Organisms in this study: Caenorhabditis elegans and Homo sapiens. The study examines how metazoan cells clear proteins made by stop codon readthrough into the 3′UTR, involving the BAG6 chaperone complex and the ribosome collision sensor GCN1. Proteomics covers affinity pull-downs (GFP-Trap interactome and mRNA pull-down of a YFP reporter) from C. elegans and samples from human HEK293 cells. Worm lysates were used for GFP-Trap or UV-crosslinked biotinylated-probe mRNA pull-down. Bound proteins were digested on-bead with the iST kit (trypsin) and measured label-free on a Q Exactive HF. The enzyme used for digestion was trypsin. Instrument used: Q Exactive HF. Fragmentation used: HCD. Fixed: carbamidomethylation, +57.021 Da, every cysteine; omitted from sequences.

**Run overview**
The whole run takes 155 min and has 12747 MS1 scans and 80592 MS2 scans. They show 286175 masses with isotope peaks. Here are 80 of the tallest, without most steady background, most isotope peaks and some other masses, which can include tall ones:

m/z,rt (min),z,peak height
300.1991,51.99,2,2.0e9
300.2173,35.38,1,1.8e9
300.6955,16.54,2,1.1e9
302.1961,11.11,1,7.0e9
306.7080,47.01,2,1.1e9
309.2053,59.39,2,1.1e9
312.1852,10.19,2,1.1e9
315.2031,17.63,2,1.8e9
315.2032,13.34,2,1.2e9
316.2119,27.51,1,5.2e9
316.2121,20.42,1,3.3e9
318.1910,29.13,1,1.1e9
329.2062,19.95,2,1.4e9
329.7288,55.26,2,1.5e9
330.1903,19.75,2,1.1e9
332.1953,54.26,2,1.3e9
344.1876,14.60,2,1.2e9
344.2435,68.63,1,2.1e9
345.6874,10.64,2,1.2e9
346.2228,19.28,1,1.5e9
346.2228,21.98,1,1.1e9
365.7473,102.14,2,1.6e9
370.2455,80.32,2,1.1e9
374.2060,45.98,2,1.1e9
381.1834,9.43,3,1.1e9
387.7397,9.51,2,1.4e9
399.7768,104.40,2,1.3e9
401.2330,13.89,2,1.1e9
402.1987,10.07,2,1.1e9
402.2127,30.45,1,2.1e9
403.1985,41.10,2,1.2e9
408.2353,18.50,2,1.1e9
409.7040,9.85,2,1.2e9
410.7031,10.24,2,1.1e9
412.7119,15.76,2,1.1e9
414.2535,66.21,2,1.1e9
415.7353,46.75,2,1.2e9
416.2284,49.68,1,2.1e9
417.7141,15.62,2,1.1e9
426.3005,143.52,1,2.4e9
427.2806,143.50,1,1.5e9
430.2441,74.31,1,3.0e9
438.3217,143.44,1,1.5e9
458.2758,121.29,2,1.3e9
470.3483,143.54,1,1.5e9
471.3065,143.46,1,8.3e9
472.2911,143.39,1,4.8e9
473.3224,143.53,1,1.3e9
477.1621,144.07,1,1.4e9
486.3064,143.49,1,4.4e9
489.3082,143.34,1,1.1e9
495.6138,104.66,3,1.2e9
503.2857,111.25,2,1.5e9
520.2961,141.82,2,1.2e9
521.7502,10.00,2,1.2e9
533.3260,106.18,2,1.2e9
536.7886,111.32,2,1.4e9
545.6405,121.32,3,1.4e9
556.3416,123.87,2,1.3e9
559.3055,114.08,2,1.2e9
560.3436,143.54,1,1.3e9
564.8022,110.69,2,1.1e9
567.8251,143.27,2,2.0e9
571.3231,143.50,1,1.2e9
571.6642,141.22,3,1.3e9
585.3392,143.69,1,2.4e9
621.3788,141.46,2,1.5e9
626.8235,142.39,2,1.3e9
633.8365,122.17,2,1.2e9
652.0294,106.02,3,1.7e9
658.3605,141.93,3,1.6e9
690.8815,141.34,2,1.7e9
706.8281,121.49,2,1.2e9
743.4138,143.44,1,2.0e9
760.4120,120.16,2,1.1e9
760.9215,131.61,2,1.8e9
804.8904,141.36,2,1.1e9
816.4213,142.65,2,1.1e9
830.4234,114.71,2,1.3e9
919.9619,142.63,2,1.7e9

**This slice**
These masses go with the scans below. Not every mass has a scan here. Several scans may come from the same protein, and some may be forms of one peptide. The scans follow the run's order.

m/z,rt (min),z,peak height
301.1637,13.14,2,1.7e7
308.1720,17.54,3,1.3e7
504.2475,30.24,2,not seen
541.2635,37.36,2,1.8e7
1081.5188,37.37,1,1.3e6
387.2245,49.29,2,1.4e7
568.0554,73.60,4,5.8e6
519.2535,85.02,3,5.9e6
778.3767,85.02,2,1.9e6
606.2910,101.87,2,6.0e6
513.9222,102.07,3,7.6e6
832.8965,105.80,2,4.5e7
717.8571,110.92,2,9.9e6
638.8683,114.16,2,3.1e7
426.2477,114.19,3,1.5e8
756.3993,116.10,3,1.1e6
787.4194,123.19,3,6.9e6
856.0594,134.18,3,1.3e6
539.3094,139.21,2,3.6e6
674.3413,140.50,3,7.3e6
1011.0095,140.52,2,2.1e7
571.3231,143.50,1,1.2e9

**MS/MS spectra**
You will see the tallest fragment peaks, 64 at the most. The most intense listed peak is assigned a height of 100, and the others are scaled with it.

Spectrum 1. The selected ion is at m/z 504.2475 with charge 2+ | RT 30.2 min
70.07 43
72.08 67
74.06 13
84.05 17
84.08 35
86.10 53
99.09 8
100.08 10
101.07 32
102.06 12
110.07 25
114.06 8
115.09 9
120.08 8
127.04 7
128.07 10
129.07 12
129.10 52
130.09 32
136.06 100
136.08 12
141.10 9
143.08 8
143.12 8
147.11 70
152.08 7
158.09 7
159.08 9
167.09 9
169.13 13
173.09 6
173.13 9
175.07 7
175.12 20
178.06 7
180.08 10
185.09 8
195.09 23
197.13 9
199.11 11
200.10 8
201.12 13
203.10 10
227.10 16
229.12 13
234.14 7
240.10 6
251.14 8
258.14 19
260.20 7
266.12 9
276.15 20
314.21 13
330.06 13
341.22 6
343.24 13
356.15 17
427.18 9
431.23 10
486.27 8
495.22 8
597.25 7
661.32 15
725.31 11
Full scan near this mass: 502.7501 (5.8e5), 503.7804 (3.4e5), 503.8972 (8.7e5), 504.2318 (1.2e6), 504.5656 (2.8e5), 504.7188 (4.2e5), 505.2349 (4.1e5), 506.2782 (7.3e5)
Possible sequences: not identified

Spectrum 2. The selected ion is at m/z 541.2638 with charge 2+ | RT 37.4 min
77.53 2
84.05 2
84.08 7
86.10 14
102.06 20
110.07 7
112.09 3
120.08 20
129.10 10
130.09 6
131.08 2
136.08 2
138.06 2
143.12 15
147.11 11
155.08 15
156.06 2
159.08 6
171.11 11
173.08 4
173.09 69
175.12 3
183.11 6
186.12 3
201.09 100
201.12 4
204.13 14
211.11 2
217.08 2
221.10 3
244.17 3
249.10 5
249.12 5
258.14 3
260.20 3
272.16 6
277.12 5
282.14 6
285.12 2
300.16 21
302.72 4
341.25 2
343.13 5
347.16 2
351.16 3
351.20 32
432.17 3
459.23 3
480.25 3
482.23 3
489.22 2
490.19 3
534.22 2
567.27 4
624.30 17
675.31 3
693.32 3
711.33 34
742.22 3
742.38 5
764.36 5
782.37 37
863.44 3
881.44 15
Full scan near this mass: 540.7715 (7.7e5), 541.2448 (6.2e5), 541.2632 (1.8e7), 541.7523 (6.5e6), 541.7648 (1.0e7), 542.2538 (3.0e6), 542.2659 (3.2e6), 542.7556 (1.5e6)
Possible sequences:
#1 AEVASGSEFGK - 0.99
Labelled peaks:
77.53 2 n/a
84.05 2 immonium E-H2O
84.08 7 immonium K-NH3
86.10 14 n/a
102.06 20 immonium E
110.07 7 n/a
112.09 3 n/a
120.08 20 immonium F
129.10 10 y1-H2O
130.09 6 y1-NH3
131.08 2 internal AS-CO
136.08 2 n/a
138.06 2 n/a
143.12 15 internal VA-CO
147.11 11 y1
155.08 15 n/a
156.06 2 n/a
159.08 6 internal AS
171.11 11 internal VA
173.08 4 n/a
173.09 69 a2
175.12 3 n/a
183.11 6 n/a
186.12 3 y2-H2O
201.09 100 b2
201.12 4 n/a
204.13 14 y2
211.11 2 n/a
217.08 2 internal SE
221.10 3 n/a
244.17 3 n/a
249.10 5 n/a
249.12 5 internal EF-CO
258.14 3 internal VAS
260.20 3 n/a
272.16 6 a3
277.12 5 internal EF
282.14 6 b3-H2O
285.12 2 n/a
300.16 21 b3
302.72 4 n/a
341.25 2 n/a
343.13 5 n/a
347.16 2 y7-H2O++
351.16 3 n/a
351.20 32 y3
432.17 3 n/a
459.23 3 n/a
480.25 3 y4
482.23 3 n/a
489.22 2 n/a
490.19 3 n/a
534.22 2 n/a
567.27 4 n/a
624.30 17 y6
675.31 3 n/a
693.32 3 y7-H2O
711.33 34 y7
742.22 3 n/a
742.38 5 n/a
764.36 5 y8-H2O
782.37 37 y8
863.44 3 n/a
881.44 15 y9

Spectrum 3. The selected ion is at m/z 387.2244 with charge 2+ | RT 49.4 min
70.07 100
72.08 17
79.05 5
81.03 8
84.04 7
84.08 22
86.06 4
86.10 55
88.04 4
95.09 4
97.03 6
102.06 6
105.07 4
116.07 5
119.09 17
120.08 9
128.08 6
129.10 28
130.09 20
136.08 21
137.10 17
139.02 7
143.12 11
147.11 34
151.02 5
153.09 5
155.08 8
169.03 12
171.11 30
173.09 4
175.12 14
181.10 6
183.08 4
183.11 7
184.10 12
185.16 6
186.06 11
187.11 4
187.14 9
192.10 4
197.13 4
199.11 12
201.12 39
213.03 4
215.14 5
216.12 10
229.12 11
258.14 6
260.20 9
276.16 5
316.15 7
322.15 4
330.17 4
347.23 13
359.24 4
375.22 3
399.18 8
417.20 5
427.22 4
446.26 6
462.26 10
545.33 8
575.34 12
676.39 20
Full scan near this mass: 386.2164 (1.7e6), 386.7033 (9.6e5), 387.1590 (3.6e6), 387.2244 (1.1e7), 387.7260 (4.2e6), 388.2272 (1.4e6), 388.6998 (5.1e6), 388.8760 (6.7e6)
Possible sequences:
#1 PTLDSLK - 0.99
Labelled peaks:
70.07 100 immonium P
72.08 17 n/a
79.05 5 n/a
81.03 8 n/a
84.04 7 n/a
84.08 22 immonium K-NH3
86.06 4 n/a
86.10 55 immonium L/I
88.04 4 immonium D
95.09 4 n/a
97.03 6 n/a
102.06 6 n/a
105.07 4 n/a
116.07 5 n/a
119.09 17 n/a
120.08 9 n/a
128.08 6 n/a
129.10 28 y1-H2O
130.09 20 y1-NH3
136.08 21 n/a
137.10 17 n/a
139.02 7 n/a
143.12 11 n/a
147.11 34 y1
151.02 5 n/a
153.09 5 n/a
155.08 8 n/a
169.03 12 n/a
171.11 30 a2
173.09 4 n/a
175.12 14 n/a
181.10 6 b2-H2O
183.08 4 n/a
183.11 7 internal SL-H2O
184.10 12 n/a
185.16 6 n/a
186.06 11 n/a
187.11 4 n/a
187.14 9 internal TL-CO
192.10 4 n/a
197.13 4 internal TL-H2O
199.11 12 b2
201.12 39 internal SL
213.03 4 n/a
215.14 5 internal TL
216.12 10 n/a
229.12 11 internal LD
258.14 6 n/a
260.20 9 y2
276.16 5 n/a
316.15 7 internal LDS
322.15 4 n/a
330.17 4 internal TLD
347.23 13 y3
359.24 4 n/a
375.22 3 n/a
399.18 8 n/a
417.20 5 internal TLDS
427.22 4 b4
446.26 6 n/a
462.26 10 y4
545.33 8 n/a
575.34 12 y5
676.39 20 y6

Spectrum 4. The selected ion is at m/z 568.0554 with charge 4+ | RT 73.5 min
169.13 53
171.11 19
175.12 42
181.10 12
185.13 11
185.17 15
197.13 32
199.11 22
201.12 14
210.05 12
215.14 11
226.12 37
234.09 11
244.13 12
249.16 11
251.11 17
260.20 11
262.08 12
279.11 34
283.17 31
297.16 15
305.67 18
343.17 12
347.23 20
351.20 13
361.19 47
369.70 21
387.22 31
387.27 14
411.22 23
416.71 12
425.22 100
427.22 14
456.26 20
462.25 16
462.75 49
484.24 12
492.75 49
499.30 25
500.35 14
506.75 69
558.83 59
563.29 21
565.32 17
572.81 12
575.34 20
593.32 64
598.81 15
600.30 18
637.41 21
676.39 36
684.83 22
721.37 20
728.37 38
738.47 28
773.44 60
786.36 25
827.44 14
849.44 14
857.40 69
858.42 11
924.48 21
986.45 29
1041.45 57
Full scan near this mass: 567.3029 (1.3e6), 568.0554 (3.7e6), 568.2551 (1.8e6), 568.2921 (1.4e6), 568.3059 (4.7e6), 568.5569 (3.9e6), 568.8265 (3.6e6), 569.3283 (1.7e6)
Compared with scan 3, the neutral mass is about 1495.76 Da heavier. The peaks in common include that scan's y2, y3, y4, y5 and y6.
Possible sequences:
#1 GRELHQQYLAGDKPTLDSLK - 0.99
Labelled peaks:
169.13 53 n/a
171.11 19 n/a
175.12 42 n/a
181.10 12 n/a
185.13 11 n/a
185.17 15 n/a
197.13 32 n/a
199.11 22 n/a
201.12 14 n/a
210.05 12 n/a
215.14 11 n/a
226.12 37 n/a
234.09 11 n/a
244.13 12 n/a
249.16 11 n/a
251.11 17 n/a
260.20 11 y2
262.08 12 n/a
279.11 34 n/a
283.17 31 n/a
297.16 15 b5++
305.67 18 n/a
343.17 12 b3
347.23 20 y3
351.20 13 n/a
361.19 47 b6++
369.70 21 n/a
387.22 31 y7++
387.27 14 n/a
411.22 23 n/a
416.71 12 b7-NH3++
425.22 100 b7++
427.22 14 internal PTLD
456.26 20 b4
462.25 16 y4
462.75 49 n/a
484.24 12 n/a
492.75 49 n/a
499.30 25 n/a
500.35 14 n/a
506.75 69 b8++
558.83 59 n/a
563.29 21 b9++
565.32 17 n/a
572.81 12 y11++
575.34 20 y5
593.32 64 b5
598.81 15 b10++
600.30 18 n/a
637.41 21 n/a
676.39 36 y6
684.83 22 b12++
721.37 20 b6
728.37 38 n/a
738.47 28 n/a
773.44 60 y7
786.36 25 n/a
827.44 14 n/a
849.44 14 b7
857.40 69 n/a
858.42 11 n/a
924.48 21 n/a
986.45 29 n/a
1041.45 57 n/a

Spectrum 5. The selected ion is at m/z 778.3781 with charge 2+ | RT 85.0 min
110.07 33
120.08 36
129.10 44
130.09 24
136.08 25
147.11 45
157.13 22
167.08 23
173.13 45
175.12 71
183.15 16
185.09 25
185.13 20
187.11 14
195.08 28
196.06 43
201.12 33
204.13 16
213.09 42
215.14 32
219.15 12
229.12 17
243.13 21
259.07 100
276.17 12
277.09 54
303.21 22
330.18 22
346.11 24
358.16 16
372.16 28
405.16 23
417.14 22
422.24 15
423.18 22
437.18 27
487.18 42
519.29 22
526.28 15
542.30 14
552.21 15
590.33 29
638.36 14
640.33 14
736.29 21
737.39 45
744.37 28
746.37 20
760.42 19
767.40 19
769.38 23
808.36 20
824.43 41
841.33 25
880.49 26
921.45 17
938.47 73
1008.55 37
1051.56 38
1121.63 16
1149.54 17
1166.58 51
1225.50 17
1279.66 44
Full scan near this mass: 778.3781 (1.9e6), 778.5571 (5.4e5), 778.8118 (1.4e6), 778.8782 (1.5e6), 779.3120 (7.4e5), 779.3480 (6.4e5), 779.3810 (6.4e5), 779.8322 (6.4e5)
Possible sequences:
#1 EM[Oxidation]LDLNSFASERK - 0.99
Labelled peaks:
110.07 33 n/a
120.08 36 immonium F
129.10 44 y1-H2O
130.09 24 y1-NH3
136.08 25 n/a
147.11 45 y1
157.13 22 n/a
167.08 23 n/a
173.13 45 n/a
175.12 71 n/a
183.15 16 n/a
185.09 25 n/a
185.13 20 n/a
187.11 14 n/a
195.08 28 n/a
196.06 43 n/a
201.12 33 internal LD-CO
204.13 16 n/a
213.09 42 b2-CH4SO
215.14 32 n/a
219.15 12 n/a
229.12 17 internal LD
243.13 21 n/a
259.07 100 b2-H2O
276.17 12 n/a
277.09 54 b2
303.21 22 y2
330.18 22 n/a
346.11 24 n/a
358.16 16 n/a
372.16 28 b3-H2O
405.16 23 n/a
417.14 22 n/a
422.24 15 n/a
423.18 22 n/a
437.18 27 n/a
487.18 42 b4-H2O
519.29 22 y4
526.28 15 y9++
542.30 14 n/a
552.21 15 n/a
590.33 29 y5
638.36 14 n/a
640.33 14 y11++
736.29 21 n/a
737.39 45 y6
744.37 28 n/a
746.37 20 p-CH4SO++
760.42 19 n/a
767.40 19 n/a
769.38 23 p-H2O++
808.36 20 n/a
824.43 41 y7
841.33 25 n/a
880.49 26 n/a
921.45 17 y8-NH3
938.47 73 y8
1008.55 37 n/a
1051.56 38 y9
1121.63 16 n/a
1149.54 17 y10-NH3
1166.58 51 y10
1225.50 17 n/a
1279.66 44 y11

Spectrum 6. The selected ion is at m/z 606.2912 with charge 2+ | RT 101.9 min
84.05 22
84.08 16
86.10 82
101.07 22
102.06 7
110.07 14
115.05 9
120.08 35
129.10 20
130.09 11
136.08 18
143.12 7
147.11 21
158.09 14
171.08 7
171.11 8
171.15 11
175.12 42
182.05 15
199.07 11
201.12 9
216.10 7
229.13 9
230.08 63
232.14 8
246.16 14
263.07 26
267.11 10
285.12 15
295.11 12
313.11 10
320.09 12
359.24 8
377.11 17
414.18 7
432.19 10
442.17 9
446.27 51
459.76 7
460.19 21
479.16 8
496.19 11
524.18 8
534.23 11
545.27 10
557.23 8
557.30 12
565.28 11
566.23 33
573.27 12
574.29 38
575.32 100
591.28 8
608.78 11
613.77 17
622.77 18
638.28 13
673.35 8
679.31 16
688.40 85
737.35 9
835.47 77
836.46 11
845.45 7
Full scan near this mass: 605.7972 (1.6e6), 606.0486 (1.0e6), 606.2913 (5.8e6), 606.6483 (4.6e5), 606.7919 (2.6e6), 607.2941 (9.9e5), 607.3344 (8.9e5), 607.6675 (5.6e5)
Possible sequences:
#1 GGDM[Oxidation]FIESLAR - 0.99
Labelled peaks:
84.05 22 immonium E-H2O
84.08 16 n/a
86.10 82 immonium L/I
101.07 22 n/a
102.06 7 immonium E
110.07 14 n/a
115.05 9 b2
120.08 35 immonium F
129.10 20 n/a
130.09 11 n/a
136.08 18 n/a
143.12 7 n/a
147.11 21 n/a
158.09 14 y1-NH3
171.08 7 n/a
171.11 8 n/a
171.15 11 n/a
175.12 42 y1
182.05 15 n/a
199.07 11 n/a
201.12 9 internal SL
216.10 7 n/a
229.13 9 y2-NH3
230.08 63 b3
232.14 8 n/a
246.16 14 y2
263.07 26 internal DM[Oxidation]
267.11 10 n/a
285.12 15 n/a
295.11 12 n/a
313.11 10 b4-CH4SO
320.09 12 internal GDM[Oxidation]
359.24 8 y3
377.11 17 b4
414.18 7 n/a
432.19 10 n/a
442.17 9 n/a
446.27 51 y4
459.76 7 n/a
460.19 21 b5-CH4SO
479.16 8 n/a
496.19 11 a5
524.18 8 b5
534.23 11 n/a
545.27 10 n/a
557.23 8 n/a
557.30 12 y5-H2O
565.28 11 n/a
566.23 33 n/a
573.27 12 b6-CH4SO
574.29 38 p-CH4SO++
575.32 100 y5
591.28 8 n/a
608.78 11 n/a
613.77 17 n/a
622.77 18 n/a
638.28 13 n/a
673.35 8 n/a
679.31 16 n/a
688.40 85 y6
737.35 9 n/a
835.47 77 y7
836.46 11 n/a
845.45 7 n/a

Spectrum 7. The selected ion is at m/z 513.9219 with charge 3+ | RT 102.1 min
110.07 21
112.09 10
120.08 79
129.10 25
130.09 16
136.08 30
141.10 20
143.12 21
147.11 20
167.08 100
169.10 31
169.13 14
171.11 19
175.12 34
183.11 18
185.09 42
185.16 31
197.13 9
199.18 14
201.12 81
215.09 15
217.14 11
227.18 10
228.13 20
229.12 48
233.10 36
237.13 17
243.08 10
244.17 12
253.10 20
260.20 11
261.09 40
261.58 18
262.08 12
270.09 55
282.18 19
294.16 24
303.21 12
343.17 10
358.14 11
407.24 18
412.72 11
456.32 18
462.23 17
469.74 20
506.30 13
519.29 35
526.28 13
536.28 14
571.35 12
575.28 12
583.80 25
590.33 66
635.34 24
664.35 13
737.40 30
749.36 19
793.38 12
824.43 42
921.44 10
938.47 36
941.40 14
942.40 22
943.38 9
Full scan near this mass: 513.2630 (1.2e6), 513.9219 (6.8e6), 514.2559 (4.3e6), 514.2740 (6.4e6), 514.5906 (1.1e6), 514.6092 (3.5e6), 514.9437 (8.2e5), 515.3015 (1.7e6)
Relative to scan 5, this peptide measures about 16.00 Da lighter. The peaks in common include scan 5's y1, y2, y4, y5, y6, y7, y8 and y9++. Moved by the same mass: scan 5's b2 to 261.09.
Possible sequences:
#1 EMLDLNSFASERK - 0.99
Labelled peaks:
110.07 21 n/a
112.09 10 immonium R-NH3
120.08 79 immonium F
129.10 25 y1-H2O
130.09 16 y1-NH3
136.08 30 n/a
141.10 20 n/a
143.12 21 n/a
147.11 20 y1
167.08 100 n/a
169.10 31 n/a
169.13 14 n/a
171.11 19 n/a
175.12 34 n/a
183.11 18 n/a
185.09 42 n/a
185.16 31 n/a
197.13 9 n/a
199.18 14 n/a
201.12 81 n/a
215.09 15 n/a
217.14 11 n/a
227.18 10 n/a
228.13 20 n/a
229.12 48 n/a
233.10 36 a2
237.13 17 n/a
243.08 10 b2-H2O
244.17 12 n/a
253.10 20 n/a
260.20 11 n/a
261.09 40 b2
261.58 18 n/a
262.08 12 n/a
270.09 55 n/a
282.18 19 n/a
294.16 24 n/a
303.21 12 y2
343.17 10 n/a
358.14 11 n/a
407.24 18 n/a
412.72 11 y7++
456.32 18 n/a
462.23 17 n/a
469.74 20 y8++
506.30 13 n/a
519.29 35 y4
526.28 13 y9++
536.28 14 n/a
571.35 12 n/a
575.28 12 y10-NH3++
583.80 25 y10++
590.33 66 y5
635.34 24 n/a
664.35 13 n/a
737.40 30 y6
749.36 19 n/a
793.38 12 n/a
824.43 42 y7
921.44 10 y8-NH3
938.47 36 y8
941.40 14 n/a
942.40 22 n/a
943.38 9 n/a
Further peaks fit a co-eluting peptide: VHGLEQEIEVM[Oxidation]LK, 3+, precursor 514.28. Ions: b2 237.13, y2 260.20, b3 294.16, b4 407.24, y4 506.30, b5 536.28, y5 635.34

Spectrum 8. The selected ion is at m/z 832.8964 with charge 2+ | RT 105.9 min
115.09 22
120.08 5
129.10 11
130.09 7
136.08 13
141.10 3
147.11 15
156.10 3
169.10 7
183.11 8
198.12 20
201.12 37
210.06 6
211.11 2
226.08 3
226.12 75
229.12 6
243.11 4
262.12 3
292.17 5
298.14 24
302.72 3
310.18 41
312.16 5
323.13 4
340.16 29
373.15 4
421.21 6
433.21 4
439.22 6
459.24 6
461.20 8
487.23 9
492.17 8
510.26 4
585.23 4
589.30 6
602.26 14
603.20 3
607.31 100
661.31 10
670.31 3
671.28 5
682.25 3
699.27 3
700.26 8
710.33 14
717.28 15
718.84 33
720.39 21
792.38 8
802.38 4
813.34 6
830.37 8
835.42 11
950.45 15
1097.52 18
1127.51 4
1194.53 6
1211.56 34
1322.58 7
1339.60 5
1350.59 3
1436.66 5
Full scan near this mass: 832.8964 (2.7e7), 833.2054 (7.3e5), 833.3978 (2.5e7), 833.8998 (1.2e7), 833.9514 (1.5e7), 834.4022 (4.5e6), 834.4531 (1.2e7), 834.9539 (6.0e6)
Possible sequences:
#1 EVPQNFDDIPAEYK - 0.99
Labelled peaks:
115.09 22 n/a
120.08 5 immonium F
129.10 11 y1-H2O
130.09 7 y1-NH3
136.08 13 immonium Y
141.10 3 internal PA-CO
147.11 15 y1
156.10 3 n/a
169.10 7 internal PA
183.11 8 n/a
198.12 20 internal PQ-CO
201.12 37 a2
210.06 6 n/a
211.11 2 b2-H2O
226.08 3 n/a
226.12 75 internal PQ
229.12 6 b2
243.11 4 internal QN
262.12 3 internal NF
292.17 5 y2-H2O
298.14 24 internal PAE
302.72 3 n/a
310.18 41 y2
312.16 5 n/a
323.13 4 n/a
340.16 29 internal PQN
373.15 4 n/a
421.21 6 y3-H2O
433.21 4 n/a
439.22 6 y3
459.24 6 n/a
461.20 8 internal PAEY
487.23 9 internal PQNF
492.17 8 internal NFDD
510.26 4 y4
585.23 4 n/a
589.30 6 y5-H2O
602.26 14 internal PQNFD
603.20 3 n/a
607.31 100 y5
661.31 10 y11-H2O++
670.31 3 y11++
671.28 5 n/a
682.25 3 n/a
699.27 3 n/a
700.26 8 n/a
710.33 14 y12-NH3++
717.28 15 internal PQNFDD
718.84 33 y12++
720.39 21 y6
792.38 8 n/a
802.38 4 a7
813.34 6 b7-NH3
830.37 8 b7
835.42 11 y7
950.45 15 y8
1097.52 18 y9
1127.51 4 n/a
1194.53 6 y10-NH3
1211.56 34 y10
1322.58 7 y11-NH3
1339.60 5 n/a
1350.59 3 n/a
1436.66 5 y12

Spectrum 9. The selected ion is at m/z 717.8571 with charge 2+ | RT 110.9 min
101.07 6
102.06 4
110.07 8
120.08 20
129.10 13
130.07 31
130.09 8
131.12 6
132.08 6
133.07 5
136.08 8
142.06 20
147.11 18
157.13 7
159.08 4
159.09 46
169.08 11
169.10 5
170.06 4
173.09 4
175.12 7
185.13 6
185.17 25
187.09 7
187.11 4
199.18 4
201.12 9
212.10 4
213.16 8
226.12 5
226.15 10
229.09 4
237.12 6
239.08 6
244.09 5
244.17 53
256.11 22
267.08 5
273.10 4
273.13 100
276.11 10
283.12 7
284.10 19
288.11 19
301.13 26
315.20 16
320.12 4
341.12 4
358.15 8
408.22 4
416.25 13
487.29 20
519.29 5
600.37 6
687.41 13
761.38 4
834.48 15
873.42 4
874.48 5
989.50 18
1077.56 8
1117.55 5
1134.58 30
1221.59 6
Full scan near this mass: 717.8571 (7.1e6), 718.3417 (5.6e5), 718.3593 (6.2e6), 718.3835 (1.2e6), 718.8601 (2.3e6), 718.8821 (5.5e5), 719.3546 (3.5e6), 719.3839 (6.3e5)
Possible sequences:
#1 NWGNEFSIATAPK - 0.99
Labelled peaks:
101.07 6 n/a
102.06 4 immonium E
110.07 8 n/a
120.08 20 immonium F
129.10 13 y1-H2O
130.07 31 n/a
130.09 8 y1-NH3
131.12 6 n/a
132.08 6 n/a
133.07 5 n/a
136.08 8 n/a
142.06 20 n/a
147.11 18 y1
157.13 7 internal IA-CO
159.08 4 n/a
159.09 46 immonium W
169.08 11 n/a
169.10 5 internal AP
170.06 4 n/a
173.09 4 internal AT
175.12 7 n/a
185.13 6 internal IA
185.17 25 n/a
187.09 7 n/a
187.11 4 n/a
199.18 4 n/a
201.12 9 internal SI
212.10 4 n/a
213.16 8 n/a
226.12 5 n/a
226.15 10 y2-H2O
229.09 4 n/a
237.12 6 n/a
239.08 6 n/a
244.09 5 internal NE
244.17 53 y2
256.11 22 n/a
267.08 5 n/a
273.10 4 n/a
273.13 100 a2
276.11 10 n/a
283.12 7 b2-H2O
284.10 19 b2-NH3
288.11 19 n/a
301.13 26 b2
315.20 16 y3
320.12 4 n/a
341.12 4 b3-NH3
358.15 8 b3
408.22 4 n/a
416.25 13 y4
487.29 20 y5
519.29 5 n/a
600.37 6 y6
687.41 13 y7
761.38 4 n/a
834.48 15 y8
873.42 4 n/a
874.48 5 n/a
989.50 18 n/a
1077.56 8 y10
1117.55 5 y11-NH3
1134.58 30 y11
1221.59 6 n/a

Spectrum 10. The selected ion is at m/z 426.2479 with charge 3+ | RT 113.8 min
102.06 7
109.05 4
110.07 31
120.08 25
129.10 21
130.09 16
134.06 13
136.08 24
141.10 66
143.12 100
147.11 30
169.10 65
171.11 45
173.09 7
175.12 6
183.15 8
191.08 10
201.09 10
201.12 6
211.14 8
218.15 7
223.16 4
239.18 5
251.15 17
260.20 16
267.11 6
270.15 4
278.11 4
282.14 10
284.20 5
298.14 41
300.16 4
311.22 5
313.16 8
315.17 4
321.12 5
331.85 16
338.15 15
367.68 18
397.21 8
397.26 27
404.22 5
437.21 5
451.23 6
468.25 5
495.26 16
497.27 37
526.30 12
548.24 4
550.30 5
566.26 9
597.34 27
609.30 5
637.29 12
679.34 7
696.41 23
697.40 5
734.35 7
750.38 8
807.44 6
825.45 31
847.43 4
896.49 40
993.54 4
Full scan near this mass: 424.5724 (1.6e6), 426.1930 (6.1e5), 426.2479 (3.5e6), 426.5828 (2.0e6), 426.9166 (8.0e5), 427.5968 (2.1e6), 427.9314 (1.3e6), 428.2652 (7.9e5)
Possible sequences:
#1 GLIPAEVAEHLK - 0.99
Labelled peaks:
102.06 7 immonium E
109.05 4 n/a
110.07 31 immonium H
120.08 25 n/a
129.10 21 y1-H2O
130.09 16 y1-NH3
134.06 13 n/a
136.08 24 n/a
141.10 66 internal PA-CO
143.12 100 a2
147.11 30 y1
169.10 65 internal PA
171.11 45 b2
173.09 7 internal AE-CO
175.12 6 n/a
183.15 8 internal IP-CO
191.08 10 n/a
201.09 10 internal AE
201.12 6 n/a
211.14 8 internal IP
218.15 7 n/a
223.16 4 internal HL-CO
239.18 5 n/a
251.15 17 internal HL
260.20 16 y2
267.11 6 internal EH
270.15 4 n/a
278.11 4 n/a
282.14 10 n/a
284.20 5 b3
298.14 41 internal PAE
300.16 4 internal AEV
311.22 5 n/a
313.16 8 n/a
315.17 4 n/a
321.12 5 n/a
331.85 16 y9+++
338.15 15 internal AEH
367.68 18 n/a
397.21 8 internal PAEV
397.26 27 y3
404.22 5 y7-H2O++
437.21 5 internal VAEH
451.23 6 internal AEHL
468.25 5 internal PAEVA
495.26 16 n/a
497.27 37 y9++
526.30 12 y4
548.24 4 n/a
550.30 5 n/a
566.26 9 n/a
597.34 27 y5
609.30 5 n/a
637.29 12 n/a
679.34 7 n/a
696.41 23 y6
697.40 5 n/a
734.35 7 n/a
750.38 8 n/a
807.44 6 y7-H2O
825.45 31 y7
847.43 4 n/a
896.49 40 y8
993.54 4 y9

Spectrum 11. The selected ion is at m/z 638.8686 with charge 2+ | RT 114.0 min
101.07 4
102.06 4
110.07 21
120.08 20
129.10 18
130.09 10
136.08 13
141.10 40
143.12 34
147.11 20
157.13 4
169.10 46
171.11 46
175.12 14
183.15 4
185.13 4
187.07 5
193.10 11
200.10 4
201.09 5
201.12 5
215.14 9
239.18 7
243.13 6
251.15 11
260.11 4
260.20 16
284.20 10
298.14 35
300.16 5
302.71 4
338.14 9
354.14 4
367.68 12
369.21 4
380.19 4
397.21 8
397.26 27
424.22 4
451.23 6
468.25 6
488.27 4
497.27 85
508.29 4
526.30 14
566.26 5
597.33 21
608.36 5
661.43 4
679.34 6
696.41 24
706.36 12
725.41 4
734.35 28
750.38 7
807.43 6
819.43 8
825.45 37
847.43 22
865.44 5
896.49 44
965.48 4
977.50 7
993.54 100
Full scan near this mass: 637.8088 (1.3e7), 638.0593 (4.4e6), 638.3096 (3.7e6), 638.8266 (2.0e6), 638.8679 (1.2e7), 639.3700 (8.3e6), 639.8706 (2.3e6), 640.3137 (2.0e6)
The same neutral mass as scan 10, in a different charge state and at about the same time. Recurring here: scan 10's y3, y4, y5, y6, y7, y8, y9 and y9++.
Possible sequences:
#1 GLIPAEVAEHLK - 0.99
Labelled peaks:
101.07 4 n/a
102.06 4 immonium E
110.07 21 immonium H
120.08 20 n/a
129.10 18 y1-H2O
130.09 10 y1-NH3
136.08 13 n/a
141.10 40 internal PA-CO
143.12 34 a2
147.11 20 y1
157.13 4 n/a
169.10 46 internal PA
171.11 46 b2
175.12 14 n/a
183.15 4 n/a
185.13 4 n/a
187.07 5 n/a
193.10 11 n/a
200.10 4 n/a
201.09 5 internal AE
201.12 5 n/a
215.14 9 n/a
239.18 7 n/a
243.13 6 n/a
251.15 11 internal HL
260.11 4 n/a
260.20 16 y2
284.20 10 b3
298.14 35 internal PAE
300.16 5 internal AEV
302.71 4 n/a
338.14 9 internal AEH
354.14 4 n/a
367.68 12 n/a
369.21 4 n/a
380.19 4 internal EHL
397.21 8 internal PAEV
397.26 27 y3
424.22 4 n/a
451.23 6 internal AEHL
468.25 6 internal PAEVA
488.27 4 y9-H2O++
497.27 85 y9++
508.29 4 y4-H2O
526.30 14 y4
566.26 5 n/a
597.33 21 y5
608.36 5 n/a
661.43 4 n/a
679.34 6 n/a
696.41 24 y6
706.36 12 n/a
725.41 4 n/a
734.35 28 n/a
750.38 7 n/a
807.43 6 y7-H2O
819.43 8 n/a
825.45 37 y7
847.43 22 n/a
865.44 5 n/a
896.49 44 y8
965.48 4 n/a
977.50 7 n/a
993.54 100 y9

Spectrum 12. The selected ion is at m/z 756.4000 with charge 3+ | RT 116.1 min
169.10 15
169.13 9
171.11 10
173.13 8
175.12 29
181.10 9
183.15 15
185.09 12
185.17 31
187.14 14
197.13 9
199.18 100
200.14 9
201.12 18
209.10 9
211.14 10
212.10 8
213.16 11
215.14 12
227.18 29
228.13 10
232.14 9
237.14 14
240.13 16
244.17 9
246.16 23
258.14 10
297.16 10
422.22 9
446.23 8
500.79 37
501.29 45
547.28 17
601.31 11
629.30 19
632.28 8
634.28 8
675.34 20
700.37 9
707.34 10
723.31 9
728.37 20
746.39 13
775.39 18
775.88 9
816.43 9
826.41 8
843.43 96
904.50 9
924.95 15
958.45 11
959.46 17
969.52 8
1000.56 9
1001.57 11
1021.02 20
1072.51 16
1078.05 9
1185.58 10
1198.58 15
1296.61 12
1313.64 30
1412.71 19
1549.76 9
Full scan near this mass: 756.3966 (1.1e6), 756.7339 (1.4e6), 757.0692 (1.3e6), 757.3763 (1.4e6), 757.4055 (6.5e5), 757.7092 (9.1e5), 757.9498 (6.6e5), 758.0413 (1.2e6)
Possible sequences:
#1 ILGSLYAHVQLNDPAQTAEAR - 0.99
Labelled peaks:
169.10 15 internal PA
169.13 9 n/a
171.11 10 internal LG
173.13 8 internal SL-CO
175.12 29 y1
181.10 9 n/a
183.15 15 n/a
185.09 12 n/a
185.17 31 n/a
187.14 14 n/a
197.13 9 n/a
199.18 100 a2
200.14 9 internal VQ-CO
201.12 18 internal SL
209.10 9 internal AH
211.14 10 n/a
212.10 8 n/a
213.16 11 n/a
215.14 12 n/a
227.18 29 b2
228.13 10 internal VQ
232.14 9 n/a
237.14 14 internal HV
240.13 16 internal LGS-H2O
244.17 9 n/a
246.16 23 y2
258.14 10 internal LGS
297.16 10 internal PAQ
422.22 9 y8++
446.23 8 y4
500.79 37 n/a
501.29 45 n/a
547.28 17 y5
601.31 11 n/a
629.30 19 n/a
632.28 8 n/a
634.28 8 n/a
675.34 20 y6
700.37 9 n/a
707.34 10 n/a
723.31 9 n/a
728.37 20 y7-H2O
746.39 13 y7
775.39 18 y14++
775.88 9 n/a
816.43 9 n/a
826.41 8 y8-NH3
843.43 96 y8
904.50 9 n/a
924.95 15 n/a
958.45 11 y9
959.46 17 n/a
969.52 8 n/a
1000.56 9 n/a
1001.57 11 n/a
1021.02 20 y19++
1072.51 16 y10
1078.05 9 n/a
1185.58 10 y11
1198.58 15 n/a
1296.61 12 y12-NH3
1313.64 30 y12
1412.71 19 y13
1549.76 9 y14

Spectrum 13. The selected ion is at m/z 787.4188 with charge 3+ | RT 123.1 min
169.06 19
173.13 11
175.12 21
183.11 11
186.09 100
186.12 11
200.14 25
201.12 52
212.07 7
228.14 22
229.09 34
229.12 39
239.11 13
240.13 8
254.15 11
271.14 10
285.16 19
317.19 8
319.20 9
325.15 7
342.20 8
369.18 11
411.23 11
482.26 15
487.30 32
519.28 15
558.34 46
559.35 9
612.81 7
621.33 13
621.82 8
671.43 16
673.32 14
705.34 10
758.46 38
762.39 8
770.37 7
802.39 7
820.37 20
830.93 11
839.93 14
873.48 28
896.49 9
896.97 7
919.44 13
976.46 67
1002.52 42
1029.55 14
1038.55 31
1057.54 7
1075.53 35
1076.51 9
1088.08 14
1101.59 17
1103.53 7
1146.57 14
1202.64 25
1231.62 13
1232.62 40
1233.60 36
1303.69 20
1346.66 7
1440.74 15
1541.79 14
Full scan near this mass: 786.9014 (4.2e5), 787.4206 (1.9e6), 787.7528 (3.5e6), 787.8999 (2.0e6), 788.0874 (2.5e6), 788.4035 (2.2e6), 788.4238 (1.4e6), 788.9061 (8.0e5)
Possible sequences:
#1 ANVGNLLHTHTTVEDSLAGLAAR - 0.99
Labelled peaks:
169.06 19 b2-NH3
173.13 11 internal TV-CO
175.12 21 y1
183.11 11 internal TV-H2O
186.09 100 b2
186.12 11 n/a
200.14 25 internal NL-CO
201.12 52 internal TV
212.07 7 n/a
228.14 22 internal NL
229.09 34 n/a
229.12 39 internal VE
239.11 13 internal HT
240.13 8 n/a
254.15 11 n/a
271.14 10 internal NVG
285.16 19 b3
317.19 8 y3
319.20 9 n/a
325.15 7 b4-NH3
342.20 8 n/a
369.18 11 n/a
411.23 11 n/a
482.26 15 n/a
487.30 32 y5
519.28 15 n/a
558.34 46 y6
559.35 9 n/a
612.81 7 n/a
621.33 13 b12-H2O++
621.82 8 b12-NH3++
671.43 16 y7
673.32 14 n/a
705.34 10 n/a
758.46 38 y8
762.39 8 y15-H2O++
770.37 7 n/a
802.39 7 n/a
820.37 20 n/a
830.93 11 y16-H2O++
839.93 14 y16++
873.48 28 y9
896.49 9 n/a
896.97 7 n/a
919.44 13 n/a
976.46 67 n/a
1002.52 42 y10
1029.55 14 y20-H2O++
1038.55 31 y20++
1057.54 7 b10
1075.53 35 n/a
1076.51 9 n/a
1088.08 14 y21++
1101.59 17 y11
1103.53 7 n/a
1146.57 14 n/a
1202.64 25 y12
1231.62 13 n/a
1232.62 40 n/a
1233.60 36 n/a
1303.69 20 y13
1346.66 7 n/a
1440.74 15 y14
1541.79 14 y15

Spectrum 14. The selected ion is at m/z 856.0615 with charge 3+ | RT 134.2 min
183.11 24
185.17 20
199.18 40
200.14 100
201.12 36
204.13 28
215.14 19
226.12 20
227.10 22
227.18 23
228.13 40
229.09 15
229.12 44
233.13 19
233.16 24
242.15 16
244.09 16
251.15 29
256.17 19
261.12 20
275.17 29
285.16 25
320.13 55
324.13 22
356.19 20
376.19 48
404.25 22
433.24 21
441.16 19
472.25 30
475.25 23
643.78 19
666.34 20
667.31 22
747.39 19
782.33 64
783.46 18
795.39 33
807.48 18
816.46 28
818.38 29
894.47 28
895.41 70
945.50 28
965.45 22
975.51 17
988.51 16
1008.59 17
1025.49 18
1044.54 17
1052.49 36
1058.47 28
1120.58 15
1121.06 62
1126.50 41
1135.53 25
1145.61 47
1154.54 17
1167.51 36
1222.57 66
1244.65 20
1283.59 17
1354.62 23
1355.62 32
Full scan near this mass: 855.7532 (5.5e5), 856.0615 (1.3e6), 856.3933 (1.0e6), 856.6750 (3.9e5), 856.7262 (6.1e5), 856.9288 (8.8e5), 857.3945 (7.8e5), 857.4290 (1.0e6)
Possible sequences:
#1 HLCAGGADLYNNLDSFDLDAEAGK - 0.99
Labelled peaks:
183.11 24 n/a
185.17 20 n/a
199.18 40 n/a
200.14 100 n/a
201.12 36 n/a
204.13 28 y2
215.14 19 n/a
226.12 20 n/a
227.10 22 n/a
227.18 23 n/a
228.13 40 n/a
229.09 15 n/a
229.12 44 n/a
233.13 19 n/a
233.16 24 n/a
242.15 16 n/a
244.09 16 internal GAD
251.15 29 b2
256.17 19 n/a
261.12 20 n/a
275.17 29 y3
285.16 25 n/a
320.13 55 n/a
324.13 22 n/a
356.19 20 n/a
376.19 48 internal FDL
404.25 22 n/a
433.24 21 n/a
441.16 19 n/a
472.25 30 n/a
475.25 23 y5
643.78 19 b12++
666.34 20 n/a
667.31 22 n/a
747.39 19 n/a
782.33 64 b8
783.46 18 n/a
795.39 33 n/a
807.48 18 n/a
816.46 28 n/a
818.38 29 y8
894.47 28 n/a
895.41 70 b9
945.50 28 n/a
965.45 22 y9
975.51 17 n/a
988.51 16 n/a
1008.59 17 n/a
1025.49 18 n/a
1044.54 17 n/a
1052.49 36 y10
1058.47 28 b10
1120.58 15 n/a
1121.06 62 n/a
1126.50 41 n/a
1135.53 25 n/a
1145.61 47 n/a
1154.54 17 n/a
1167.51 36 y11
1222.57 66 n/a
1244.65 20 n/a
1283.59 17 n/a
1354.62 23 n/a
1355.62 32 n/a

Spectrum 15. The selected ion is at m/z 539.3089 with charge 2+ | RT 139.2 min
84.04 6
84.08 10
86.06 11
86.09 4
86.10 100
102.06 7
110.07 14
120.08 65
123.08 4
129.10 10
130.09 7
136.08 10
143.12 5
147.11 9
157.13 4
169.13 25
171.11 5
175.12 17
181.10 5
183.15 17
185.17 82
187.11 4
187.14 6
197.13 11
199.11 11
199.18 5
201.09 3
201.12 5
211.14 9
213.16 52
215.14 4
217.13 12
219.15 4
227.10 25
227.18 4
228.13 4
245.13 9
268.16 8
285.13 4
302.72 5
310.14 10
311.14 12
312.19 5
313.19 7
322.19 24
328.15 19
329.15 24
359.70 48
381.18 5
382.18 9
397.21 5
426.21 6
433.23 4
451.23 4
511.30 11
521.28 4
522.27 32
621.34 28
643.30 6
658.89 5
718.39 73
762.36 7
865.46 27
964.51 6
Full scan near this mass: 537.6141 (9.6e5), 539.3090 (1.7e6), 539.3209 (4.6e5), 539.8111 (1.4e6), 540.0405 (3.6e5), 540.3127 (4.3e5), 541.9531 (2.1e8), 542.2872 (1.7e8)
Possible sequences:
#1 LVFPVAEFR - 0.99
Labelled peaks:
84.04 6 immonium E-H2O
84.08 10 n/a
86.06 11 n/a
86.09 4 n/a
86.10 100 immonium L/I
102.06 7 immonium E
110.07 14 n/a
120.08 65 immonium F
123.08 4 n/a
129.10 10 n/a
130.09 7 n/a
136.08 10 n/a
143.12 5 internal VA-CO
147.11 9 n/a
157.13 4 n/a
169.13 25 internal PV-CO
171.11 5 internal VA
175.12 17 y1
181.10 5 n/a
183.15 17 n/a
185.17 82 a2
187.11 4 n/a
187.14 6 n/a
197.13 11 internal PV
199.11 11 n/a
199.18 5 n/a
201.09 3 internal AE
201.12 5 n/a
211.14 9 n/a
213.16 52 b2
215.14 4 n/a
217.13 12 internal FP-CO
219.15 4 n/a
227.10 25 n/a
227.18 4 n/a
228.13 4 n/a
245.13 9 internal FP
268.16 8 internal PVA
285.13 4 n/a
302.72 5 n/a
310.14 10 n/a
311.14 12 n/a
312.19 5 n/a
313.19 7 n/a
322.19 24 y2
328.15 19 n/a
329.15 24 n/a
359.70 48 y6++
381.18 5 n/a
382.18 9 n/a
397.21 5 n/a
426.21 6 n/a
433.23 4 y7++
451.23 4 y3
511.30 11 n/a
521.28 4 n/a
522.27 32 y4
621.34 28 y5
643.30 6 n/a
658.89 5 n/a
718.39 73 y6
762.36 7 n/a
865.46 27 y7
964.51 6 n/a

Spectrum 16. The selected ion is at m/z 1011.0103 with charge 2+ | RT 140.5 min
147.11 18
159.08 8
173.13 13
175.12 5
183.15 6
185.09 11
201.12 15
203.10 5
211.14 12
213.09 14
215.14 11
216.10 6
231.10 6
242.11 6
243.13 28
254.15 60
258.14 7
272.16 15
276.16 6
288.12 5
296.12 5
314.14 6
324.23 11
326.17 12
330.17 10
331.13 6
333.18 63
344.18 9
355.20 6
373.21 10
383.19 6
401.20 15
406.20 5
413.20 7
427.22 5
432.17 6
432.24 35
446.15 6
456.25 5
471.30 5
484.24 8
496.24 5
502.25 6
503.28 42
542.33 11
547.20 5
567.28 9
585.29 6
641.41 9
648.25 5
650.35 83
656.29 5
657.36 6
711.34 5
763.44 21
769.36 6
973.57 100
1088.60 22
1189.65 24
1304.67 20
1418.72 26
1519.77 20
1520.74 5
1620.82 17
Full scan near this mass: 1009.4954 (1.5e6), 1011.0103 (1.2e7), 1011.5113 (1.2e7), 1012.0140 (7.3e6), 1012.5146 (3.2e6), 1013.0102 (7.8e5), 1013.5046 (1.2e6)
Possible sequences:
#1 ASLETTNDTDPLIFAVGEK - 0.99
Labelled peaks:
147.11 18 y1
159.08 8 b2
173.13 13 internal SL-CO
175.12 5 n/a
183.15 6 internal PL-CO
185.09 11 internal DP-CO
201.12 15 internal SL
203.10 5 internal TT
211.14 12 internal PL
213.09 14 internal DP
215.14 11 internal LE-CO
216.10 6 internal TN
231.10 6 internal ET
242.11 6 n/a
243.13 28 internal LE
254.15 60 b3-H2O
258.14 7 y2-H2O
272.16 15 b3
276.16 6 y2
288.12 5 n/a
296.12 5 internal TDP-H2O
314.14 6 internal TDP
324.23 11 internal PLI
326.17 12 internal DPL
330.17 10 internal SLE
331.13 6 internal TND
333.18 63 y3
344.18 9 internal LET
355.20 6 n/a
373.21 10 a4
383.19 6 b4-H2O
401.20 15 b4
406.20 5 n/a
413.20 7 n/a
427.22 5 internal TDPL
432.17 6 internal TTND
432.24 35 y4
446.15 6 internal NDTD
456.25 5 n/a
471.30 5 internal PLIF
484.24 8 b5-H2O
496.24 5 n/a
502.25 6 b5
503.28 42 y5
542.33 11 internal PLIFA
547.20 5 n/a
567.28 9 n/a
585.29 6 b6-H2O
641.41 9 internal PLIFAV
648.25 5 n/a
650.35 83 y6
656.29 5 n/a
657.36 6 n/a
711.34 5 n/a
763.44 21 y7
769.36 6 n/a
973.57 100 y9
1088.60 22 y10
1189.65 24 y11
1304.67 20 y12
1418.72 26 y13
1519.77 20 y14
1520.74 5 n/a
1620.82 17 y15

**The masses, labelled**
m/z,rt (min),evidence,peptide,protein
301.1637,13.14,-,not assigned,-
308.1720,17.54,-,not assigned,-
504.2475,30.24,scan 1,not assigned,-
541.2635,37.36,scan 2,AEVASGSEFGK,let-754
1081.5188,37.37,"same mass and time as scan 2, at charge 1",AEVASGSEFGK,let-754
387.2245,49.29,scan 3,PTLDSLK,far-2 (or a close relative)
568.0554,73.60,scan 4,GRELHQQYLAGDKPTLDSLK,far-2
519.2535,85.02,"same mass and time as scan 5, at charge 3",EM[Oxidation]LDLNSFASERK,ccdc-47
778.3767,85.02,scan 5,EM[Oxidation]LDLNSFASERK,ccdc-47
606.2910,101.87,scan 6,GGDM[Oxidation]FIESLAR,gsy-1
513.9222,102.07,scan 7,EMLDLNSFASERK,ccdc-47
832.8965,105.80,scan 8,EVPQNFDDIPAEYK,far-2
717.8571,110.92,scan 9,NWGNEFSIATAPK,atx-2
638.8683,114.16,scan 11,GLIPAEVAEHLK,far-2
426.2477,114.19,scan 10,GLIPAEVAEHLK,far-2
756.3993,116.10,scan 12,ILGSLYAHVQLNDPAQTAEAR,ctr-9
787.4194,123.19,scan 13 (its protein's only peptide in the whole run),ANVGNLLHTHTTVEDSLAGLAAR,ZK1236.5 (rests on one peptide)
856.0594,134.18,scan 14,HLCAGGADLYNNLDSFDLDAEAGK,gsy-1
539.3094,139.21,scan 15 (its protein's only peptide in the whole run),LVFPVAEFR,sth-1 (rests on one peptide)
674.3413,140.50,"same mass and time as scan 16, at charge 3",ASLETTNDTDPLIFAVGEK,ccdc-47
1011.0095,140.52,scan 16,ASLETTNDTDPLIFAVGEK,ccdc-47
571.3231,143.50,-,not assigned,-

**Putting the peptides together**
- Scans 3, 4, 8, 10 and 11: 4 peptides of Fatty-acid and retinol-binding protein 2 (far-2, P34383). These scans cover residues 22-47 and 117-136 of its 182 residues. 1 of the peptides could also come from a close relative.
- Scans 5, 7 and 16: 2 peptides of PAT complex subunit CCDC47 (ccdc-47, Q23382). These scans cover residues 217-235 and 244-256 of its 442 residues.
- Scans 6 and 14: 2 peptides of Glycogen [starch] synthase (gsy-1, Q9U2D9). These scans cover residues 230-253 and 356-366 of its 672 residues.